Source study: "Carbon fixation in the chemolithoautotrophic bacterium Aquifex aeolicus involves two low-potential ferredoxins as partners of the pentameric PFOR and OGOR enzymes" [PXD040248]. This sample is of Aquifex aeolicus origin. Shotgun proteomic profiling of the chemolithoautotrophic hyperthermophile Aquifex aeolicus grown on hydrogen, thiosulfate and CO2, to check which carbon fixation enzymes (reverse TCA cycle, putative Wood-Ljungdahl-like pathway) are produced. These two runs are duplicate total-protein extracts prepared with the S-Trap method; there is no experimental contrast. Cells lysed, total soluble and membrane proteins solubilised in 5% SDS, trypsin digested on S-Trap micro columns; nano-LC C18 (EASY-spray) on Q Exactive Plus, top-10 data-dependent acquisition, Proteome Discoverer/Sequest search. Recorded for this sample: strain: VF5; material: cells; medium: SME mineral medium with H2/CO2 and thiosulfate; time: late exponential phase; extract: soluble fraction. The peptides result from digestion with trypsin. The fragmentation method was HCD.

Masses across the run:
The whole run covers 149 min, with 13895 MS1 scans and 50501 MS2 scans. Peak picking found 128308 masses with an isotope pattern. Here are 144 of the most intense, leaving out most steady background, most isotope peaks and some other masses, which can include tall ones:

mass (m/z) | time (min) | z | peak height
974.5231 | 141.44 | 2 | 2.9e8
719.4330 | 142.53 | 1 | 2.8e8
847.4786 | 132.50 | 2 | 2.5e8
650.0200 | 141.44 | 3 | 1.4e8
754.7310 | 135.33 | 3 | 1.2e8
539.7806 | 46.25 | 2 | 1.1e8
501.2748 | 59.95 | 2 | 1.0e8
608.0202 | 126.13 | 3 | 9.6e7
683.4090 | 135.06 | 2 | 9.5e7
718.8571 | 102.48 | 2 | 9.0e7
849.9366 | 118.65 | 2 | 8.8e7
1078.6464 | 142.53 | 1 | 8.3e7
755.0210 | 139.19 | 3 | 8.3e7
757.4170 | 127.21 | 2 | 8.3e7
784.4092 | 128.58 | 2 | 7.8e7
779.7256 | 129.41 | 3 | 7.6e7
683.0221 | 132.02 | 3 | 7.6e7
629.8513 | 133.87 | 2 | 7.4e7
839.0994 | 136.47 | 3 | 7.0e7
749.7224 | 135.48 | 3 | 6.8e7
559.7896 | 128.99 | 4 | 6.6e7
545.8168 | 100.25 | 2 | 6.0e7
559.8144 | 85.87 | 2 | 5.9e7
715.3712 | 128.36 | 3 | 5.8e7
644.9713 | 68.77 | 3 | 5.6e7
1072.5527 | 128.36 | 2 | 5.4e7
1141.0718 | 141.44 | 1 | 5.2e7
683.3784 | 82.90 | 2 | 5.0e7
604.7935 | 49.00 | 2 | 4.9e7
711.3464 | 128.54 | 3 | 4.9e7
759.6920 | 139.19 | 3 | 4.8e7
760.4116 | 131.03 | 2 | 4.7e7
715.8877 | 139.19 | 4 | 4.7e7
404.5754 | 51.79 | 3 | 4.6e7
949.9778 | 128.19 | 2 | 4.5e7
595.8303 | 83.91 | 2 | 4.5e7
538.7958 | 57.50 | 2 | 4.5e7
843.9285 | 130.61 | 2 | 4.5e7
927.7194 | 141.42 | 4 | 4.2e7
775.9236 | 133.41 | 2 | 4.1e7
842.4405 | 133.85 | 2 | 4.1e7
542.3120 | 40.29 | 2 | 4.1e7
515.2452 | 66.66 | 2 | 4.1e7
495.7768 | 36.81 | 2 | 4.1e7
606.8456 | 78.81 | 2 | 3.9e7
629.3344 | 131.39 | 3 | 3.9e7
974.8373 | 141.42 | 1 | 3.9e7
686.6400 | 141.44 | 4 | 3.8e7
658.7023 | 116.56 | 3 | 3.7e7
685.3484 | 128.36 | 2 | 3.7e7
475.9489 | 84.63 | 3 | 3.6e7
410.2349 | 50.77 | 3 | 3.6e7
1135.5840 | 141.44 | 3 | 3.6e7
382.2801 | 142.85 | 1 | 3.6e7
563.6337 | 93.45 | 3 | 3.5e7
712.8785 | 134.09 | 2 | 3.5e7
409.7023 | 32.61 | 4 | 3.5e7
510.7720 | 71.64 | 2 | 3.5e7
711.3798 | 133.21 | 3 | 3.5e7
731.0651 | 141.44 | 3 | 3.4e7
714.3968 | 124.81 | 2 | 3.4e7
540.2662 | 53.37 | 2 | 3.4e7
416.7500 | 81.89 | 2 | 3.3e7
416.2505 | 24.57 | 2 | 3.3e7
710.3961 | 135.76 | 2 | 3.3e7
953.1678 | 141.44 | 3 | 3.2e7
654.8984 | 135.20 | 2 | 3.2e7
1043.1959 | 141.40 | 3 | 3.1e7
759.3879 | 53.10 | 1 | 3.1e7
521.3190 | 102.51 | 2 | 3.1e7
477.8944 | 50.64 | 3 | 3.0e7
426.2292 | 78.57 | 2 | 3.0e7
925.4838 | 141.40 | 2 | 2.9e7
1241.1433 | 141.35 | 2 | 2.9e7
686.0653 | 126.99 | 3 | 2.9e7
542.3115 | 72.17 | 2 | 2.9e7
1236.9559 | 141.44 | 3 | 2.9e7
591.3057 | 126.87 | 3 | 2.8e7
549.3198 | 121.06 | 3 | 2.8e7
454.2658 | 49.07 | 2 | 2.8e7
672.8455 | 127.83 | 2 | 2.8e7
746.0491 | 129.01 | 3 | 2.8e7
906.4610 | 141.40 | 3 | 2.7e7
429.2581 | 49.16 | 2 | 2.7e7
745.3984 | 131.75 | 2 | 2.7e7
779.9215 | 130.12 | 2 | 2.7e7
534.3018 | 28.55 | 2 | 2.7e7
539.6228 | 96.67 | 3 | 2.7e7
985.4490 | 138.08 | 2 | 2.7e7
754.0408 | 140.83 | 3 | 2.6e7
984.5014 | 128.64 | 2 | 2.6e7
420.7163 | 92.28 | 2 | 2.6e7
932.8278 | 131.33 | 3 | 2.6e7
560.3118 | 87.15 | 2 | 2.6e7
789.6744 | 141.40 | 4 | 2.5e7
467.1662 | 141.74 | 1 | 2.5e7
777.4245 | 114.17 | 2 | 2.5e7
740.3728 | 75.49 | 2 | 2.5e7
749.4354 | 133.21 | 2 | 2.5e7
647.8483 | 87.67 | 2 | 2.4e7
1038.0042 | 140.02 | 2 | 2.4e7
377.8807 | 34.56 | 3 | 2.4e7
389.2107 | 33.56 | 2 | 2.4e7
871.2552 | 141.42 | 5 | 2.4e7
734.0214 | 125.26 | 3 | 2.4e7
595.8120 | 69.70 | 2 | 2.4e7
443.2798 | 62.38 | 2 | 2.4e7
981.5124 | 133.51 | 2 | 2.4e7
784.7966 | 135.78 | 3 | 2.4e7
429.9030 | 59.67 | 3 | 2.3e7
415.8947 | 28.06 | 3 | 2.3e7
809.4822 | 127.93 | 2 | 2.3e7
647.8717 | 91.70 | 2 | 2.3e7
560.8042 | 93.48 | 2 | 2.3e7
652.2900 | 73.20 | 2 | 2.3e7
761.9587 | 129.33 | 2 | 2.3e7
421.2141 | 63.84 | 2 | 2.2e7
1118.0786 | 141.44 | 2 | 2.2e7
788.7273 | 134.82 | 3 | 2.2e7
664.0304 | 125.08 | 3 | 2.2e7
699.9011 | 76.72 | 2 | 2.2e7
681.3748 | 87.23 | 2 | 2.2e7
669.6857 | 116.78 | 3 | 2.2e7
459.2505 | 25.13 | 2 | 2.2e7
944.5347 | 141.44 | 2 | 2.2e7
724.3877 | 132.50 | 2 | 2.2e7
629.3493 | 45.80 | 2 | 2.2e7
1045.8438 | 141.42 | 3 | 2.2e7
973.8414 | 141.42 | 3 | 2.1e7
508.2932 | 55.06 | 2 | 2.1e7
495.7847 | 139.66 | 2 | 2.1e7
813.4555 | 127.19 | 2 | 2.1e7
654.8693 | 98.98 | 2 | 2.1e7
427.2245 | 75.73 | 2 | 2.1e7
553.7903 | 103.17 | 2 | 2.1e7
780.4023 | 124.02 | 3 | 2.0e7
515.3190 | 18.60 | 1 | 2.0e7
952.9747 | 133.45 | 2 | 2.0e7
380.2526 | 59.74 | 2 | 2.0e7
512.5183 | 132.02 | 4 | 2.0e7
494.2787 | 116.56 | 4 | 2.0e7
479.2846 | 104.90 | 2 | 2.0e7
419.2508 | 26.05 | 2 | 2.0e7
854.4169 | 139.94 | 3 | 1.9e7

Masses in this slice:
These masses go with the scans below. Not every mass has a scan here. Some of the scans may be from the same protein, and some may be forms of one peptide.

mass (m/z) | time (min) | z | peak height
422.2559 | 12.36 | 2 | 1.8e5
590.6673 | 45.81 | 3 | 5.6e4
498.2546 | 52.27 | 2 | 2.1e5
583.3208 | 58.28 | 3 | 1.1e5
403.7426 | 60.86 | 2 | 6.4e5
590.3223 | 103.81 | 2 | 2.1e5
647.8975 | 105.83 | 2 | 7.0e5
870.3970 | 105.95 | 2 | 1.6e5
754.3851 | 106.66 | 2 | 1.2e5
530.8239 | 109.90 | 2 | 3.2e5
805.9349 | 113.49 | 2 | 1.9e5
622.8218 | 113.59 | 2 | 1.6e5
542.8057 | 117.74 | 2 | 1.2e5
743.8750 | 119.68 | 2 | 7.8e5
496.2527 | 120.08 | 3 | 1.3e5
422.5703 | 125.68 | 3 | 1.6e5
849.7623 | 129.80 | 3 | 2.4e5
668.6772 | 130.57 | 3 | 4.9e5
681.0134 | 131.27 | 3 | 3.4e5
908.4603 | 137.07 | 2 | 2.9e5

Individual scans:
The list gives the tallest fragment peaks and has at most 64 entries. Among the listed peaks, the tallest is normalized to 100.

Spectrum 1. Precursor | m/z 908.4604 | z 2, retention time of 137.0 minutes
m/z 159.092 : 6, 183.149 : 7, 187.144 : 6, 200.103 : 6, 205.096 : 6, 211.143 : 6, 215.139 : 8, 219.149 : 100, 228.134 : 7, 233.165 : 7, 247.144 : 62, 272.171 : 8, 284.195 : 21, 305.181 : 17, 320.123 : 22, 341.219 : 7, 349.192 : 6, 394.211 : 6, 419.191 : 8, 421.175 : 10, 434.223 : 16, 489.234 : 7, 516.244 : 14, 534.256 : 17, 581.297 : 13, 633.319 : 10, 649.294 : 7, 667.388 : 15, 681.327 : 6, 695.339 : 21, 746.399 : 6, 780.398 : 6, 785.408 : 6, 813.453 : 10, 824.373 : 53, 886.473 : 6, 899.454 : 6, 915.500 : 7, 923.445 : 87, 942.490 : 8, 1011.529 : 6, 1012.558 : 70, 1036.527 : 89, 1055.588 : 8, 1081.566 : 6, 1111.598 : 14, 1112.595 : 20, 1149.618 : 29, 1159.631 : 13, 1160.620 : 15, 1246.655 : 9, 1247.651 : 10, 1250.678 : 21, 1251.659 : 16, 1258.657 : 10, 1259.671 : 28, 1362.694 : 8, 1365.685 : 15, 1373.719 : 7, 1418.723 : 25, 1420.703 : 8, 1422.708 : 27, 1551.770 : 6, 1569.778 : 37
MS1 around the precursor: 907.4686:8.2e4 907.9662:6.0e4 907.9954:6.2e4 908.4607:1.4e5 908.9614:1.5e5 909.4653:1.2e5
Peaks accounted for: 305.181 = y3, 434.223 = y4, 581.297 = y5, 695.339 = y6, 824.373 = y7, 923.445 = y8, 1036.527 = y9, 1149.618 = y10, 1250.678 = y11, 1365.685 = y12, 1422.708 = y13, 1569.778 = y14, 247.144 = b2, 394.211 = b3, 780.398 = b7, 1551.770 = y14-18, 649.294 = b6-18, 219.149 = a2, 899.454 = p-18^2+, 187.144 = internal TL-28, 205.096 = internal FG, 215.139 = internal TL, 320.123 = internal FGD, 419.191 = internal VFGD
Suggested sequence: FVFGDTLIVENFESAK 0.99
From: Chromosome partition protein Smc (smc, O66878)

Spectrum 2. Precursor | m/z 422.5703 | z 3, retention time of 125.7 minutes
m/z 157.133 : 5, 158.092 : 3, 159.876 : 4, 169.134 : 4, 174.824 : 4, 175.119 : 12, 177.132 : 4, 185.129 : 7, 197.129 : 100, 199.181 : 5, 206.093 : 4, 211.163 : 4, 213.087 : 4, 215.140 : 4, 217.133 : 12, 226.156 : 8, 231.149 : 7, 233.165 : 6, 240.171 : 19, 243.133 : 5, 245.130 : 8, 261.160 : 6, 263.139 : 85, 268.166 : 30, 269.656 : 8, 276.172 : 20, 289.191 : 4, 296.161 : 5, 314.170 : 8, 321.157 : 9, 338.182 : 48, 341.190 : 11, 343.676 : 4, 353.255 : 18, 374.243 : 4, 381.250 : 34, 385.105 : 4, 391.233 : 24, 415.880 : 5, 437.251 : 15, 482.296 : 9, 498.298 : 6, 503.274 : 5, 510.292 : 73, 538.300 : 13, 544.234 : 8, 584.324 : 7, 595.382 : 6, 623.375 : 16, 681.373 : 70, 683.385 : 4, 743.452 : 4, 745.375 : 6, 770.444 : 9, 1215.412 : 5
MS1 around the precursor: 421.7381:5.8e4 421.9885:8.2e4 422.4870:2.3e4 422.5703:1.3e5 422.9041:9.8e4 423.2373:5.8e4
Peaks accounted for: no ion series assigned
Suggested sequence: no peptide assigned

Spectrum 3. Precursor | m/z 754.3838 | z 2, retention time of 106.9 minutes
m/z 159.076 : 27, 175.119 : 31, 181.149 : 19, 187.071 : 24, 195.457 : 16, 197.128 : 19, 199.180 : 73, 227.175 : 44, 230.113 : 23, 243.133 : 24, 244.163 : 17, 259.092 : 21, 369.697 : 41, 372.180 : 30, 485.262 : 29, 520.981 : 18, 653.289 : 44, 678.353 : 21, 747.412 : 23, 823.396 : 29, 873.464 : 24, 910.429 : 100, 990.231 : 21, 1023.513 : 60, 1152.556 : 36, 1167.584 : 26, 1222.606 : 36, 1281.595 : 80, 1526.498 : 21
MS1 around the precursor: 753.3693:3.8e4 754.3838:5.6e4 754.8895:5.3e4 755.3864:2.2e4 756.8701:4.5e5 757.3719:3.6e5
Peaks accounted for: 175.119 = y1, 653.289 = y5, 823.396 = y7, 910.429 = y8, 1023.513 = y9, 1152.556 = y10, 1281.595 = y11, 227.175 = b2, 485.262 = b4, 199.180 = a2, 159.076 = internal GE-28, 187.071 = internal GE, 243.133 = internal IE, 259.092 = internal EE, 372.180 = internal IEE
Suggested sequence: IIEEISGIGEYER 0.99
From: Chromosome partition protein Smc (smc, O66878)

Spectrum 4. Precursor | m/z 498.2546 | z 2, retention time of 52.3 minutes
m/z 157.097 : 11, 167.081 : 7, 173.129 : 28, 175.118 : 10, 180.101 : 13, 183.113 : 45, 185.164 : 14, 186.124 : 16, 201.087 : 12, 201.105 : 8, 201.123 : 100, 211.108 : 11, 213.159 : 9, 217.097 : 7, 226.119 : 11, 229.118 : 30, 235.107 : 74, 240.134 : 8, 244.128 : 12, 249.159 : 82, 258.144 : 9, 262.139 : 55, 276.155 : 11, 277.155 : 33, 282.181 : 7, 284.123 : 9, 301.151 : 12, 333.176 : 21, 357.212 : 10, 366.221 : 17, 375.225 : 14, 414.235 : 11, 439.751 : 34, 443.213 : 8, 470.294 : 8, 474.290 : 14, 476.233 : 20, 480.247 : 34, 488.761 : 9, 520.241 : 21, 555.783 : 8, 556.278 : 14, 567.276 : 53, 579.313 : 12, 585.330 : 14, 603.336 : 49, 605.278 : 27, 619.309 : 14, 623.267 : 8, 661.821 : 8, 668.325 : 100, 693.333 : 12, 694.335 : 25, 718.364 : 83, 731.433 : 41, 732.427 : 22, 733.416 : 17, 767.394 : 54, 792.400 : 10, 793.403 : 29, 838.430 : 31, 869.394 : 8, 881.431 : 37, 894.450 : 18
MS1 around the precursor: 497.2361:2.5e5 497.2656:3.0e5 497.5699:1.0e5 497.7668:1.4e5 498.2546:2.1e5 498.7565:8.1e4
Peaks accounted for: 262.139 = y2, 333.176 = y3, 480.247 = y4, 567.276 = y5, 668.325 = y6, 767.394 = y7, 229.118 = b2, 244.128 = y2-18, 211.108 = b2-18, 201.123 = a2
Suggested sequence: EVVTSFADK 0.99
From: Chromosome partition protein Smc (smc, O66878)

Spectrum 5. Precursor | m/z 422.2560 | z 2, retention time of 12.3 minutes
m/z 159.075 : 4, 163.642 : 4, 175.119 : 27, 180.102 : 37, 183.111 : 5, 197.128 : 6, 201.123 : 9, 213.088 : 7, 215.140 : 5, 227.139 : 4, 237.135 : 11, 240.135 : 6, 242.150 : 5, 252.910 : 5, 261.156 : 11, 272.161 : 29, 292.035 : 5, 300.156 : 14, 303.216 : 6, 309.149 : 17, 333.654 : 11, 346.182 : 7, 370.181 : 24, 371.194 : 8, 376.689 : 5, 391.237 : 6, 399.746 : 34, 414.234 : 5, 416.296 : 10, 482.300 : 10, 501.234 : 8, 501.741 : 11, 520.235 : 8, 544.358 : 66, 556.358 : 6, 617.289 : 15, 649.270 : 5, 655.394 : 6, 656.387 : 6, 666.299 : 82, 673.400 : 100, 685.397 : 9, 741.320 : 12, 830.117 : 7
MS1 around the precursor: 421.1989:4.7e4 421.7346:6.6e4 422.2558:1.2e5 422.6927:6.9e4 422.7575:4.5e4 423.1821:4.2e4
Peaks accounted for: no ion series assigned
Suggested sequence: unassigned

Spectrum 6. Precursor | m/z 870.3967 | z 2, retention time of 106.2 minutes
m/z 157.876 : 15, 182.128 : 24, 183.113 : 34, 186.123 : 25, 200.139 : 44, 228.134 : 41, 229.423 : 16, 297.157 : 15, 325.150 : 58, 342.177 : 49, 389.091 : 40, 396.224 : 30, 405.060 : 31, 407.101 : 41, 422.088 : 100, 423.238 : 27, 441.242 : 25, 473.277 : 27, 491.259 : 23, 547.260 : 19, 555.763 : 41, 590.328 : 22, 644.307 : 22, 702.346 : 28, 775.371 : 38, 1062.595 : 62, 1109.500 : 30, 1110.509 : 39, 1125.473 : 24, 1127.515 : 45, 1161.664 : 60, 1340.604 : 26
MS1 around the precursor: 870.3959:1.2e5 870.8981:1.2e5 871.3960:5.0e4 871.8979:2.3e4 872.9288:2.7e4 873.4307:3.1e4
Peaks accounted for: no ion series assigned
Suggested sequence: unidentified

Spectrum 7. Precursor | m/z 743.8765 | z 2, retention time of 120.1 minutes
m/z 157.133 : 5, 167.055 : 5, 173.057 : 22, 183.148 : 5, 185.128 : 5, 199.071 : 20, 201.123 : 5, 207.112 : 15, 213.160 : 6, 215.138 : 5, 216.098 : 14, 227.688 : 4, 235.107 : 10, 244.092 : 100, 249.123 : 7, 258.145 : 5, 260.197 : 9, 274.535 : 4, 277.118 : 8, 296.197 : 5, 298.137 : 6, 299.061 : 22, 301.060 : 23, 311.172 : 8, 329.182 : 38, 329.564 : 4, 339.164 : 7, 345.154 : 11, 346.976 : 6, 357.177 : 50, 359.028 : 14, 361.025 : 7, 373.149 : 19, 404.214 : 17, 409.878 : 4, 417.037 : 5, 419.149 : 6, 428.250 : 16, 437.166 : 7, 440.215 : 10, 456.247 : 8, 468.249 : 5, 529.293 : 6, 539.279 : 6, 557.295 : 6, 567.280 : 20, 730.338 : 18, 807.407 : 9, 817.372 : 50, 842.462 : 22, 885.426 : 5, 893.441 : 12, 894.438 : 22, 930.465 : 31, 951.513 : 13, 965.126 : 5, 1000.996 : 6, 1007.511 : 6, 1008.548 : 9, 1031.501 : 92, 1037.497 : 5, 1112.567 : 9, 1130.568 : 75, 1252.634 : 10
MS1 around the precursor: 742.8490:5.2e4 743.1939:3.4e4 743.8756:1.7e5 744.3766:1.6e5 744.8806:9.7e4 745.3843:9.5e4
Peaks accounted for: 260.197 = y2, 951.513 = y8, 1252.634 = y11, 235.107 = b2, 437.166 = b4, 207.112 = a2
Suggested sequence: SFSDVSDVFKDIK 0.90
From: Chromosome partition protein Smc (smc, O66878)

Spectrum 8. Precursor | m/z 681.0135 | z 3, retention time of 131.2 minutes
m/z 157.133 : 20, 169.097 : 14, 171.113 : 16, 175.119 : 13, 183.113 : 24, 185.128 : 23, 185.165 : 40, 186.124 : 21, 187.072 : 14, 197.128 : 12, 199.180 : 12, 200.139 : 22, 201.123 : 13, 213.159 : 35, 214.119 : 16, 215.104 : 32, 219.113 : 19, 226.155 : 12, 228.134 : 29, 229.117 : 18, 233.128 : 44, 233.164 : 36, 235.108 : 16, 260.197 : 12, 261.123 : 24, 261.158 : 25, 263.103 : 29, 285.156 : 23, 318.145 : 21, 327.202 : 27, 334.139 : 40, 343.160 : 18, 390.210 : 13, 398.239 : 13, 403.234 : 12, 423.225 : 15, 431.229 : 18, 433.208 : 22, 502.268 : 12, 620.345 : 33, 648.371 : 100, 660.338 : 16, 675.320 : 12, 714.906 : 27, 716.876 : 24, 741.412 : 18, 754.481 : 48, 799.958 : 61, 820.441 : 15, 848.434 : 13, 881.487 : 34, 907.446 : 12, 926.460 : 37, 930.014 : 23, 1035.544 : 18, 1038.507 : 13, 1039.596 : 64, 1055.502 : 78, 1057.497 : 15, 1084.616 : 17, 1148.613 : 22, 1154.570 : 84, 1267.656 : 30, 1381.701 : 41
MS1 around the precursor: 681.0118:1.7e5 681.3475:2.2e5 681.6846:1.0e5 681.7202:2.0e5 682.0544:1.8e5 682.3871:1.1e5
Peaks accounted for: 423.225 = y3, 648.371 = y5, 926.460 = y7, 1055.502 = y8, 1154.570 = y9, 1267.656 = y10, 1381.701 = y11, 907.446 = y15^2+, 228.134 = b3, 343.160 = b4, 660.338 = b7, 200.139 = a3, 285.156 = internal AVN, 327.202 = internal VNL, 334.139 = internal DFA, 398.239 = internal AVNL, 433.208 = internal AVDF, 502.268 = internal PKFE
Suggested sequence: GAVDFAVNLVEYDPKFEK 0.99
From: Chromosome partition protein Smc (smc, O66878)

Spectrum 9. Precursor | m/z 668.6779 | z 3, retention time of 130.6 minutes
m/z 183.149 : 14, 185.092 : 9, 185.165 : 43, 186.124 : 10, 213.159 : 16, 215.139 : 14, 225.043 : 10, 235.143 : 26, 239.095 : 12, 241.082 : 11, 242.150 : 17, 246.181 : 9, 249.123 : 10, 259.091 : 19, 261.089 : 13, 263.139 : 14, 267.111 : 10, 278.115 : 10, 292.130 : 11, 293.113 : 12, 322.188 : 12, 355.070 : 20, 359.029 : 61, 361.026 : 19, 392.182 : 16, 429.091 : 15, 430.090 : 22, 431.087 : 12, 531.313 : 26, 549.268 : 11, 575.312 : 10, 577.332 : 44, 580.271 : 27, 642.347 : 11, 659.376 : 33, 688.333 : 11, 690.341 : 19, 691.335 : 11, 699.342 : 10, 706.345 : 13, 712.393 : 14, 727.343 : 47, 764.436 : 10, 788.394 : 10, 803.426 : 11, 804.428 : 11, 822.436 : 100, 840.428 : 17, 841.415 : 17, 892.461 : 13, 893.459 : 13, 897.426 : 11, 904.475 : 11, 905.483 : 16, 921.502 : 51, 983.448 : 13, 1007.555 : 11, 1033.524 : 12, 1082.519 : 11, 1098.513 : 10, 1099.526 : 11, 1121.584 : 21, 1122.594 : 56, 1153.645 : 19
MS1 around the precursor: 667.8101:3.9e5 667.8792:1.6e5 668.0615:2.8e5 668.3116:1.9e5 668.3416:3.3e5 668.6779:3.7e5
Peaks accounted for: 246.181 = y2, 531.313 = y5, 659.376 = y6, 822.436 = y7, 921.502 = y8, 242.150 = b3, 706.345 = b7, 983.448 = b9, 1082.519 = b10, 642.347 = y6-17, 804.428 = y7-18, 904.475 = y8-17, 688.333 = b7-18, 905.483 = y8-17 M+1
Suggested sequence: AGIYETAYNVVYQGDIVK with an M+1 precursor 0.90
From: Chromosome partition protein Smc (smc, O66878)

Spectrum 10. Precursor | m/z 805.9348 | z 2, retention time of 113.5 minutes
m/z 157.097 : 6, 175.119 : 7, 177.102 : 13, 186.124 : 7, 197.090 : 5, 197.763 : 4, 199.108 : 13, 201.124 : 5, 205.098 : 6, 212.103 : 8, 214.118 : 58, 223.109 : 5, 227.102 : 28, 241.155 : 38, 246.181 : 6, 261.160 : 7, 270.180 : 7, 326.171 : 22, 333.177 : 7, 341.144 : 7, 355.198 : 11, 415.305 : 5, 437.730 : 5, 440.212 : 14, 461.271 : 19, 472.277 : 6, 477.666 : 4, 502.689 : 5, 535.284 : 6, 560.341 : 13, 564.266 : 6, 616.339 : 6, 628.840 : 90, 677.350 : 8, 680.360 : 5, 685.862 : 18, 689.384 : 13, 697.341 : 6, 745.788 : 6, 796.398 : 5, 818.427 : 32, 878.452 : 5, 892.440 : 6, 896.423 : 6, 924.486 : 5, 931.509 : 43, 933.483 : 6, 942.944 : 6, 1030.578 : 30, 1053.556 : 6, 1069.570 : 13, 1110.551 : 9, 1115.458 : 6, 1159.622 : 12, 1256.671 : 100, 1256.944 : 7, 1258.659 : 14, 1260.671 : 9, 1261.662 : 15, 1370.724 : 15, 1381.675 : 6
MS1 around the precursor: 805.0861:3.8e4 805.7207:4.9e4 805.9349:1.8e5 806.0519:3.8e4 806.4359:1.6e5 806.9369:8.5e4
Peaks accounted for: no ion series assigned
Suggested sequence: no confident match

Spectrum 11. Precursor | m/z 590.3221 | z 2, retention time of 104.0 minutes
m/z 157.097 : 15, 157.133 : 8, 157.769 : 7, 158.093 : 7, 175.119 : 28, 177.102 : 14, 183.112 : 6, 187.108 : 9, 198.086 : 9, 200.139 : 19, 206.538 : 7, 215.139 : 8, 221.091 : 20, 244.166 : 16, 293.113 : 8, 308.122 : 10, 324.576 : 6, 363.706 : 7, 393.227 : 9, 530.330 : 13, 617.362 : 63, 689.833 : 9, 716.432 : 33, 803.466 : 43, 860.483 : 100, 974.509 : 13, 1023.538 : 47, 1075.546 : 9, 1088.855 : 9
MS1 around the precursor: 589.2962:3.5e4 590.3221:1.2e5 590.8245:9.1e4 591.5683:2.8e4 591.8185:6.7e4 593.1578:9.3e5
Peaks accounted for: 175.119 = y1, 530.330 = y4, 617.362 = y5, 716.432 = y6, 803.466 = y7, 860.483 = y8, 1023.538 = y9, 157.097 = b2, 158.093 = y1-17, 393.227 = y7-18^2+, 187.108 = internal SV, 221.091 = internal YG
Suggested sequence: GVYGSVSELIR 0.99
From: Chromosome partition protein Smc (smc, O66878)

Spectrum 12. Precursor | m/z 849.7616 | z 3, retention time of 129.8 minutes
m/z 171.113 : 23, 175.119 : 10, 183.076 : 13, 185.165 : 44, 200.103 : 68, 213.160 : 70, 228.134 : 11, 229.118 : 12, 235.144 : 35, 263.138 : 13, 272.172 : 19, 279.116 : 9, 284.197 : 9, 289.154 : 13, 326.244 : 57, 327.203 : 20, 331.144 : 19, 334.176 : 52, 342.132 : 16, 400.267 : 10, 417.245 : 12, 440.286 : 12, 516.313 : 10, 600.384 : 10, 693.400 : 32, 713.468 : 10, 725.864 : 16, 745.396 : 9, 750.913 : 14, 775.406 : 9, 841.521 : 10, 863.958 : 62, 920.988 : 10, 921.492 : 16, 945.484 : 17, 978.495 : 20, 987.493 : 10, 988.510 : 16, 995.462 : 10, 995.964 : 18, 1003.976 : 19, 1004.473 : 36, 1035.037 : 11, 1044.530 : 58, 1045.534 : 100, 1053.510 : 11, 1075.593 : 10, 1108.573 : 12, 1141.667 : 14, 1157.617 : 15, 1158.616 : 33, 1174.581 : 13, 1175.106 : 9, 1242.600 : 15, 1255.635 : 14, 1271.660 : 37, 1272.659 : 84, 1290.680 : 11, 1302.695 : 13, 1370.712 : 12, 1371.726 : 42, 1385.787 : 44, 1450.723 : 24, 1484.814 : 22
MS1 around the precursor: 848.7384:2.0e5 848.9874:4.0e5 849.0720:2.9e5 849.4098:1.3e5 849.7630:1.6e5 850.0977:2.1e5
Peaks accounted for: 175.119 = y1, 272.172 = y2, 400.267 = y3, 600.384 = y5, 713.468 = y6, 841.521 = y7, 1141.667 = y11, 1385.787 = y13, 693.400 = y13^2+, 750.913 = y14^2+, 863.958 = y16^2+, 920.988 = y17^2+, 978.495 = y18^2+, 1035.037 = y19^2+, 1108.573 = y20^2+, 200.103 = b2, 331.144 = b3, 183.076 = b2-17, 342.132 = internal PED, 921.492 = y17^2+ M+1
Suggested sequence: AQMFLDNPEDPFSGGVQLTVKPR with an M+1 precursor 0.99
From: Chromosome partition protein Smc (smc, O66878)

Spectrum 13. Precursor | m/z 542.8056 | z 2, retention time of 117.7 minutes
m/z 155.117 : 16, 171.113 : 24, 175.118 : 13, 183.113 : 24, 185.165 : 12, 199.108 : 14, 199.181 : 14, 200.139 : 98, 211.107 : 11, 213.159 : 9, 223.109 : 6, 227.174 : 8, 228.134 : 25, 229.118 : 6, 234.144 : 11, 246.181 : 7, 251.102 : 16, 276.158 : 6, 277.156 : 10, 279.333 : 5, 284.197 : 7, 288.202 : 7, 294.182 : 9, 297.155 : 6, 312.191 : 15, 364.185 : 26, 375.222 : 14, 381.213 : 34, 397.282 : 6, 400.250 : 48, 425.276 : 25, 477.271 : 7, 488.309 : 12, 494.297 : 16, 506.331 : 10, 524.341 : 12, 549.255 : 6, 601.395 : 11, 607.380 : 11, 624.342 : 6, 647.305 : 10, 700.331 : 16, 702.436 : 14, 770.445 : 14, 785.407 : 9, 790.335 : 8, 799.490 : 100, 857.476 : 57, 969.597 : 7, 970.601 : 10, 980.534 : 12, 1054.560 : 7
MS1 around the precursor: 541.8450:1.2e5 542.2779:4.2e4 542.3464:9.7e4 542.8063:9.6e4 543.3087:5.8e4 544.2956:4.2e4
Peaks accounted for: 234.144 = y2, 381.213 = y3, 494.297 = y4, 607.380 = y5, 770.445 = y6, 857.476 = y7, 228.134 = b2, 364.185 = y3-17, 477.271 = y4-17, 211.107 = b2-17, 297.155 = b3-18, 200.139 = a2
Suggested sequence: NLSYLIFSK 0.99
From: Chromosome partition protein Smc (smc, O66878)
Probable co-eluting peptide: LGIPTILVEK, 2+, precursor 541.84. Ions: 171.113 = b2, 284.197 = b3, 375.222 = y3, 488.309 = y4, 601.395 = y5, 702.436 = y6, 799.490 = y7, 969.597 = y9

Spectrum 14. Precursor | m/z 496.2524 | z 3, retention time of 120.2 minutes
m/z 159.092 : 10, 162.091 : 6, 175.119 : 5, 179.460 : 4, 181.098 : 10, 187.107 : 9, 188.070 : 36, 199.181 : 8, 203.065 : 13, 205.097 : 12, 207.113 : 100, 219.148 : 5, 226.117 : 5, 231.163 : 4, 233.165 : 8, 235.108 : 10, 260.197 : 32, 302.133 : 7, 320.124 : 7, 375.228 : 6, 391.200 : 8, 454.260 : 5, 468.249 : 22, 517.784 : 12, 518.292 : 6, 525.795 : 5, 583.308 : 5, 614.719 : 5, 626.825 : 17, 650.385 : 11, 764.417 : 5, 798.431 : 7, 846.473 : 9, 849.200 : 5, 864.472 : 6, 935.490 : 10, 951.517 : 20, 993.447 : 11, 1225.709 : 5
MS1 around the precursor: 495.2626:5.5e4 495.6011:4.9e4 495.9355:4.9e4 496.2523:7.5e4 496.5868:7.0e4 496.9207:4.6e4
The same neutral mass as scan 7, in a different charge state and at about the same time. The peaks in common include that scan's b2, y2 and y8.
Peaks accounted for: 260.197 = y2, 375.228 = y3, 650.385 = y5, 864.472 = y7, 951.517 = y8, 525.795 = y9^2+, 583.308 = y10^2+, 626.825 = y11^2+, 235.108 = b2, 846.473 = y7-18, 207.113 = a2, 187.107 = internal VS, 203.065 = internal SD, 302.133 = internal SDV, 391.200 = internal FKD
Suggested sequence: SFSDVSDVFKDIK 0.99
From: Chromosome partition protein Smc (smc, O66878)

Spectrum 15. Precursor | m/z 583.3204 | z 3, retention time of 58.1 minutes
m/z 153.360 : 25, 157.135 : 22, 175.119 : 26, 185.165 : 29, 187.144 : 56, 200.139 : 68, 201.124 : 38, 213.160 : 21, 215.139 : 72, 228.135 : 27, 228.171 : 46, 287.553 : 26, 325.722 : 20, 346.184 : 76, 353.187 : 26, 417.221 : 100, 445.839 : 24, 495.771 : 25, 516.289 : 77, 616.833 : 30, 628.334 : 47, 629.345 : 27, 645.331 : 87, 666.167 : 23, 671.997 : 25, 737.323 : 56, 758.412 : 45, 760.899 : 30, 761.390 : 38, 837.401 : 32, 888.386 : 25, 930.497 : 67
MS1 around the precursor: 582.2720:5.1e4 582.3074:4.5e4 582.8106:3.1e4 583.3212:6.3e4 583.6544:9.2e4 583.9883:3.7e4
Peaks accounted for: 175.119 = y1, 346.184 = y4, 417.221 = y5, 516.289 = y6, 645.331 = y7, 758.412 = y8, 930.497 = y10, 760.899 = y15^2+, 228.171 = b2, 353.187 = b6^2+, 495.771 = b9^2+, 616.833 = b11^2+, 187.144 = internal IT-28, 215.139 = internal IT, 228.135 = internal VAG
Suggested sequence: VKNPEHITAIEVAGGGR 0.99
From: Chromosome partition protein Smc (smc, O66878)

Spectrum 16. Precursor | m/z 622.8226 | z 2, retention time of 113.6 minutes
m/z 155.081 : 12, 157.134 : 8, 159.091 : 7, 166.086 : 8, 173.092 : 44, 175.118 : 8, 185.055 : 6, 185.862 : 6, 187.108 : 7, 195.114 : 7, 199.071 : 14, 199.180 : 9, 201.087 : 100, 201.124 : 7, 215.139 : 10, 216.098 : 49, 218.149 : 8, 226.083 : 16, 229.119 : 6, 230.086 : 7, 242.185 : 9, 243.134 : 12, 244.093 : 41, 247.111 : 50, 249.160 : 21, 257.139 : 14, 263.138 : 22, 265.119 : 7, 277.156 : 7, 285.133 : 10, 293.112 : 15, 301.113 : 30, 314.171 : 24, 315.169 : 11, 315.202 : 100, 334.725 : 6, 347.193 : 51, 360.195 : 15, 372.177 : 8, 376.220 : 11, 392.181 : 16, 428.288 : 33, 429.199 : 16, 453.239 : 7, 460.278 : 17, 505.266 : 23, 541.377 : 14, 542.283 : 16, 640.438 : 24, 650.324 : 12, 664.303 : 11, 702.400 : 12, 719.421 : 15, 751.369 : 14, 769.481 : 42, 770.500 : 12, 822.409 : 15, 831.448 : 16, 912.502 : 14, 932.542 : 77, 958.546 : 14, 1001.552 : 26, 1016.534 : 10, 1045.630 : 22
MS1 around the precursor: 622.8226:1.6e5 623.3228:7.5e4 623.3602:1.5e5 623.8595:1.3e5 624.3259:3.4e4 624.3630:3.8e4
Peaks accounted for: 347.193 = y3, 460.278 = y4, 702.400 = y6, 831.448 = y7, 1001.552 = y9, 244.093 = b2, 301.113 = b3, 201.087 = y2-18, 226.083 = b2-18, 505.266 = b9-17^2+, 216.098 = a2, 372.177 = internal LEE, 429.199 = internal EGLE
Suggested sequence: NEGLEEIIKEA 0.99
From: Chromosome partition protein Smc (smc, O66878)
Probable co-eluting peptide: AEIYEVILPAK, 2+, precursor 623.36. Ions: 218.149 = y2, 314.171 = b3, 315.202 = y3, 428.288 = y4, 640.438 = y6, 769.481 = y7, 932.542 = y8, 1045.630 = y9

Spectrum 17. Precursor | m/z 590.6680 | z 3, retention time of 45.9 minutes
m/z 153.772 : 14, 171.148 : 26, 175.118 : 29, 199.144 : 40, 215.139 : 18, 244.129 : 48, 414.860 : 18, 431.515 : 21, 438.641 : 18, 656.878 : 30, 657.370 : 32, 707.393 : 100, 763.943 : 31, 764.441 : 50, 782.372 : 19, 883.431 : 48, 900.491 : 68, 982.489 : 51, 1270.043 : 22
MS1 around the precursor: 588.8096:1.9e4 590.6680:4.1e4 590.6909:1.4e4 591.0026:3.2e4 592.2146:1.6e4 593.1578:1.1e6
Peaks accounted for: 175.118 = y1, 900.491 = y8, 656.878 = y13^2+, 707.393 = y14^2+, 763.943 = y15^2+, 244.129 = b3, 215.139 = internal IT, 764.441 = y15^2+ M+1
Suggested sequence: SGVITGGAVKPSGELNKR 0.90
From: Chromosome partition protein Smc (smc, O66878)

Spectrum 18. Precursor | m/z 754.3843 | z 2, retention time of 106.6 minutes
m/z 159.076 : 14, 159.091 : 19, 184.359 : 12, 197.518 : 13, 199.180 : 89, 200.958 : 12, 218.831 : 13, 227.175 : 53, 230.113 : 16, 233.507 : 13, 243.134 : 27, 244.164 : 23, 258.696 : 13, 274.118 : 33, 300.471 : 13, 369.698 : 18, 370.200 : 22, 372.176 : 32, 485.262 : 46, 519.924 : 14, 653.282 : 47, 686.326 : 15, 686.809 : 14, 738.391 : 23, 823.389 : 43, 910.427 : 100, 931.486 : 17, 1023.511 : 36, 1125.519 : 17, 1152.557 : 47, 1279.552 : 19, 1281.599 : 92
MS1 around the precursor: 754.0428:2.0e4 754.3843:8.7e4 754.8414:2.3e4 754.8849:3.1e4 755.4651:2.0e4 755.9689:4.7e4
The same precursor as scan 3 and at about the same time. Shared peaks include scan 3's b2, b4, y5, y7, y8, y9, y10 and y11.
Peaks accounted for: 653.282 = y5, 823.389 = y7, 910.427 = y8, 1023.511 = y9, 1152.557 = y10, 1281.599 = y11, 227.175 = b2, 485.262 = b4, 199.180 = a2, 243.134 = internal IE, 372.176 = internal IEE
Suggested sequence: IIEEISGIGEYER 0.99
From: Chromosome partition protein Smc (smc, O66878)

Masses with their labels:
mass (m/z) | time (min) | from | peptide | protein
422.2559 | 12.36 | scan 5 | not assigned | -
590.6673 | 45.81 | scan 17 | SGVITGGAVKPSGELNKR | smc
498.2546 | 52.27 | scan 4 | EVVTSFADK | smc
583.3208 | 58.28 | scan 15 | VKNPEHITAIEVAGGGR | smc
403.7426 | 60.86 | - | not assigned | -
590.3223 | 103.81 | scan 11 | GVYGSVSELIR | smc
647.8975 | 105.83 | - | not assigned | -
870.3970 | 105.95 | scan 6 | not assigned | -
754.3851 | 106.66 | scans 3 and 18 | IIEEISGIGEYER | smc
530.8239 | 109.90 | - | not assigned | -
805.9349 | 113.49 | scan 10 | not assigned | -
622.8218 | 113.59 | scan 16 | NEGLEEIIKEA | smc
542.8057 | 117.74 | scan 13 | NLSYLIFSK | smc
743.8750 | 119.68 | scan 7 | SFSDVSDVFKDIK | smc
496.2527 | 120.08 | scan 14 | SFSDVSDVFKDIK | smc
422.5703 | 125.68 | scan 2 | not assigned | -
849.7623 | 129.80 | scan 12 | AQMFLDNPEDPFSGGVQLTVKPR with an M+1 precursor | smc
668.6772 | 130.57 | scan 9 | AGIYETAYNVVYQGDIVK with an M+1 precursor | smc
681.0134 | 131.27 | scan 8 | GAVDFAVNLVEYDPKFEK | smc
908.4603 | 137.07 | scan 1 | FVFGDTLIVENFESAK | smc

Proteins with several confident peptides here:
- Scans 1, 3, 4, 7, 8, 9, 11, 12, 13, 14, 15, 16, 17 and 18: 12 peptides of Chromosome partition protein Smc (smc, O66878). These scans cover residues 65-73, 133-150, 162-174, 497-537, 586-603, 607-622, 642-659, 1026-1048, 1120-1128 and 1146-1156 of its 1156 residues.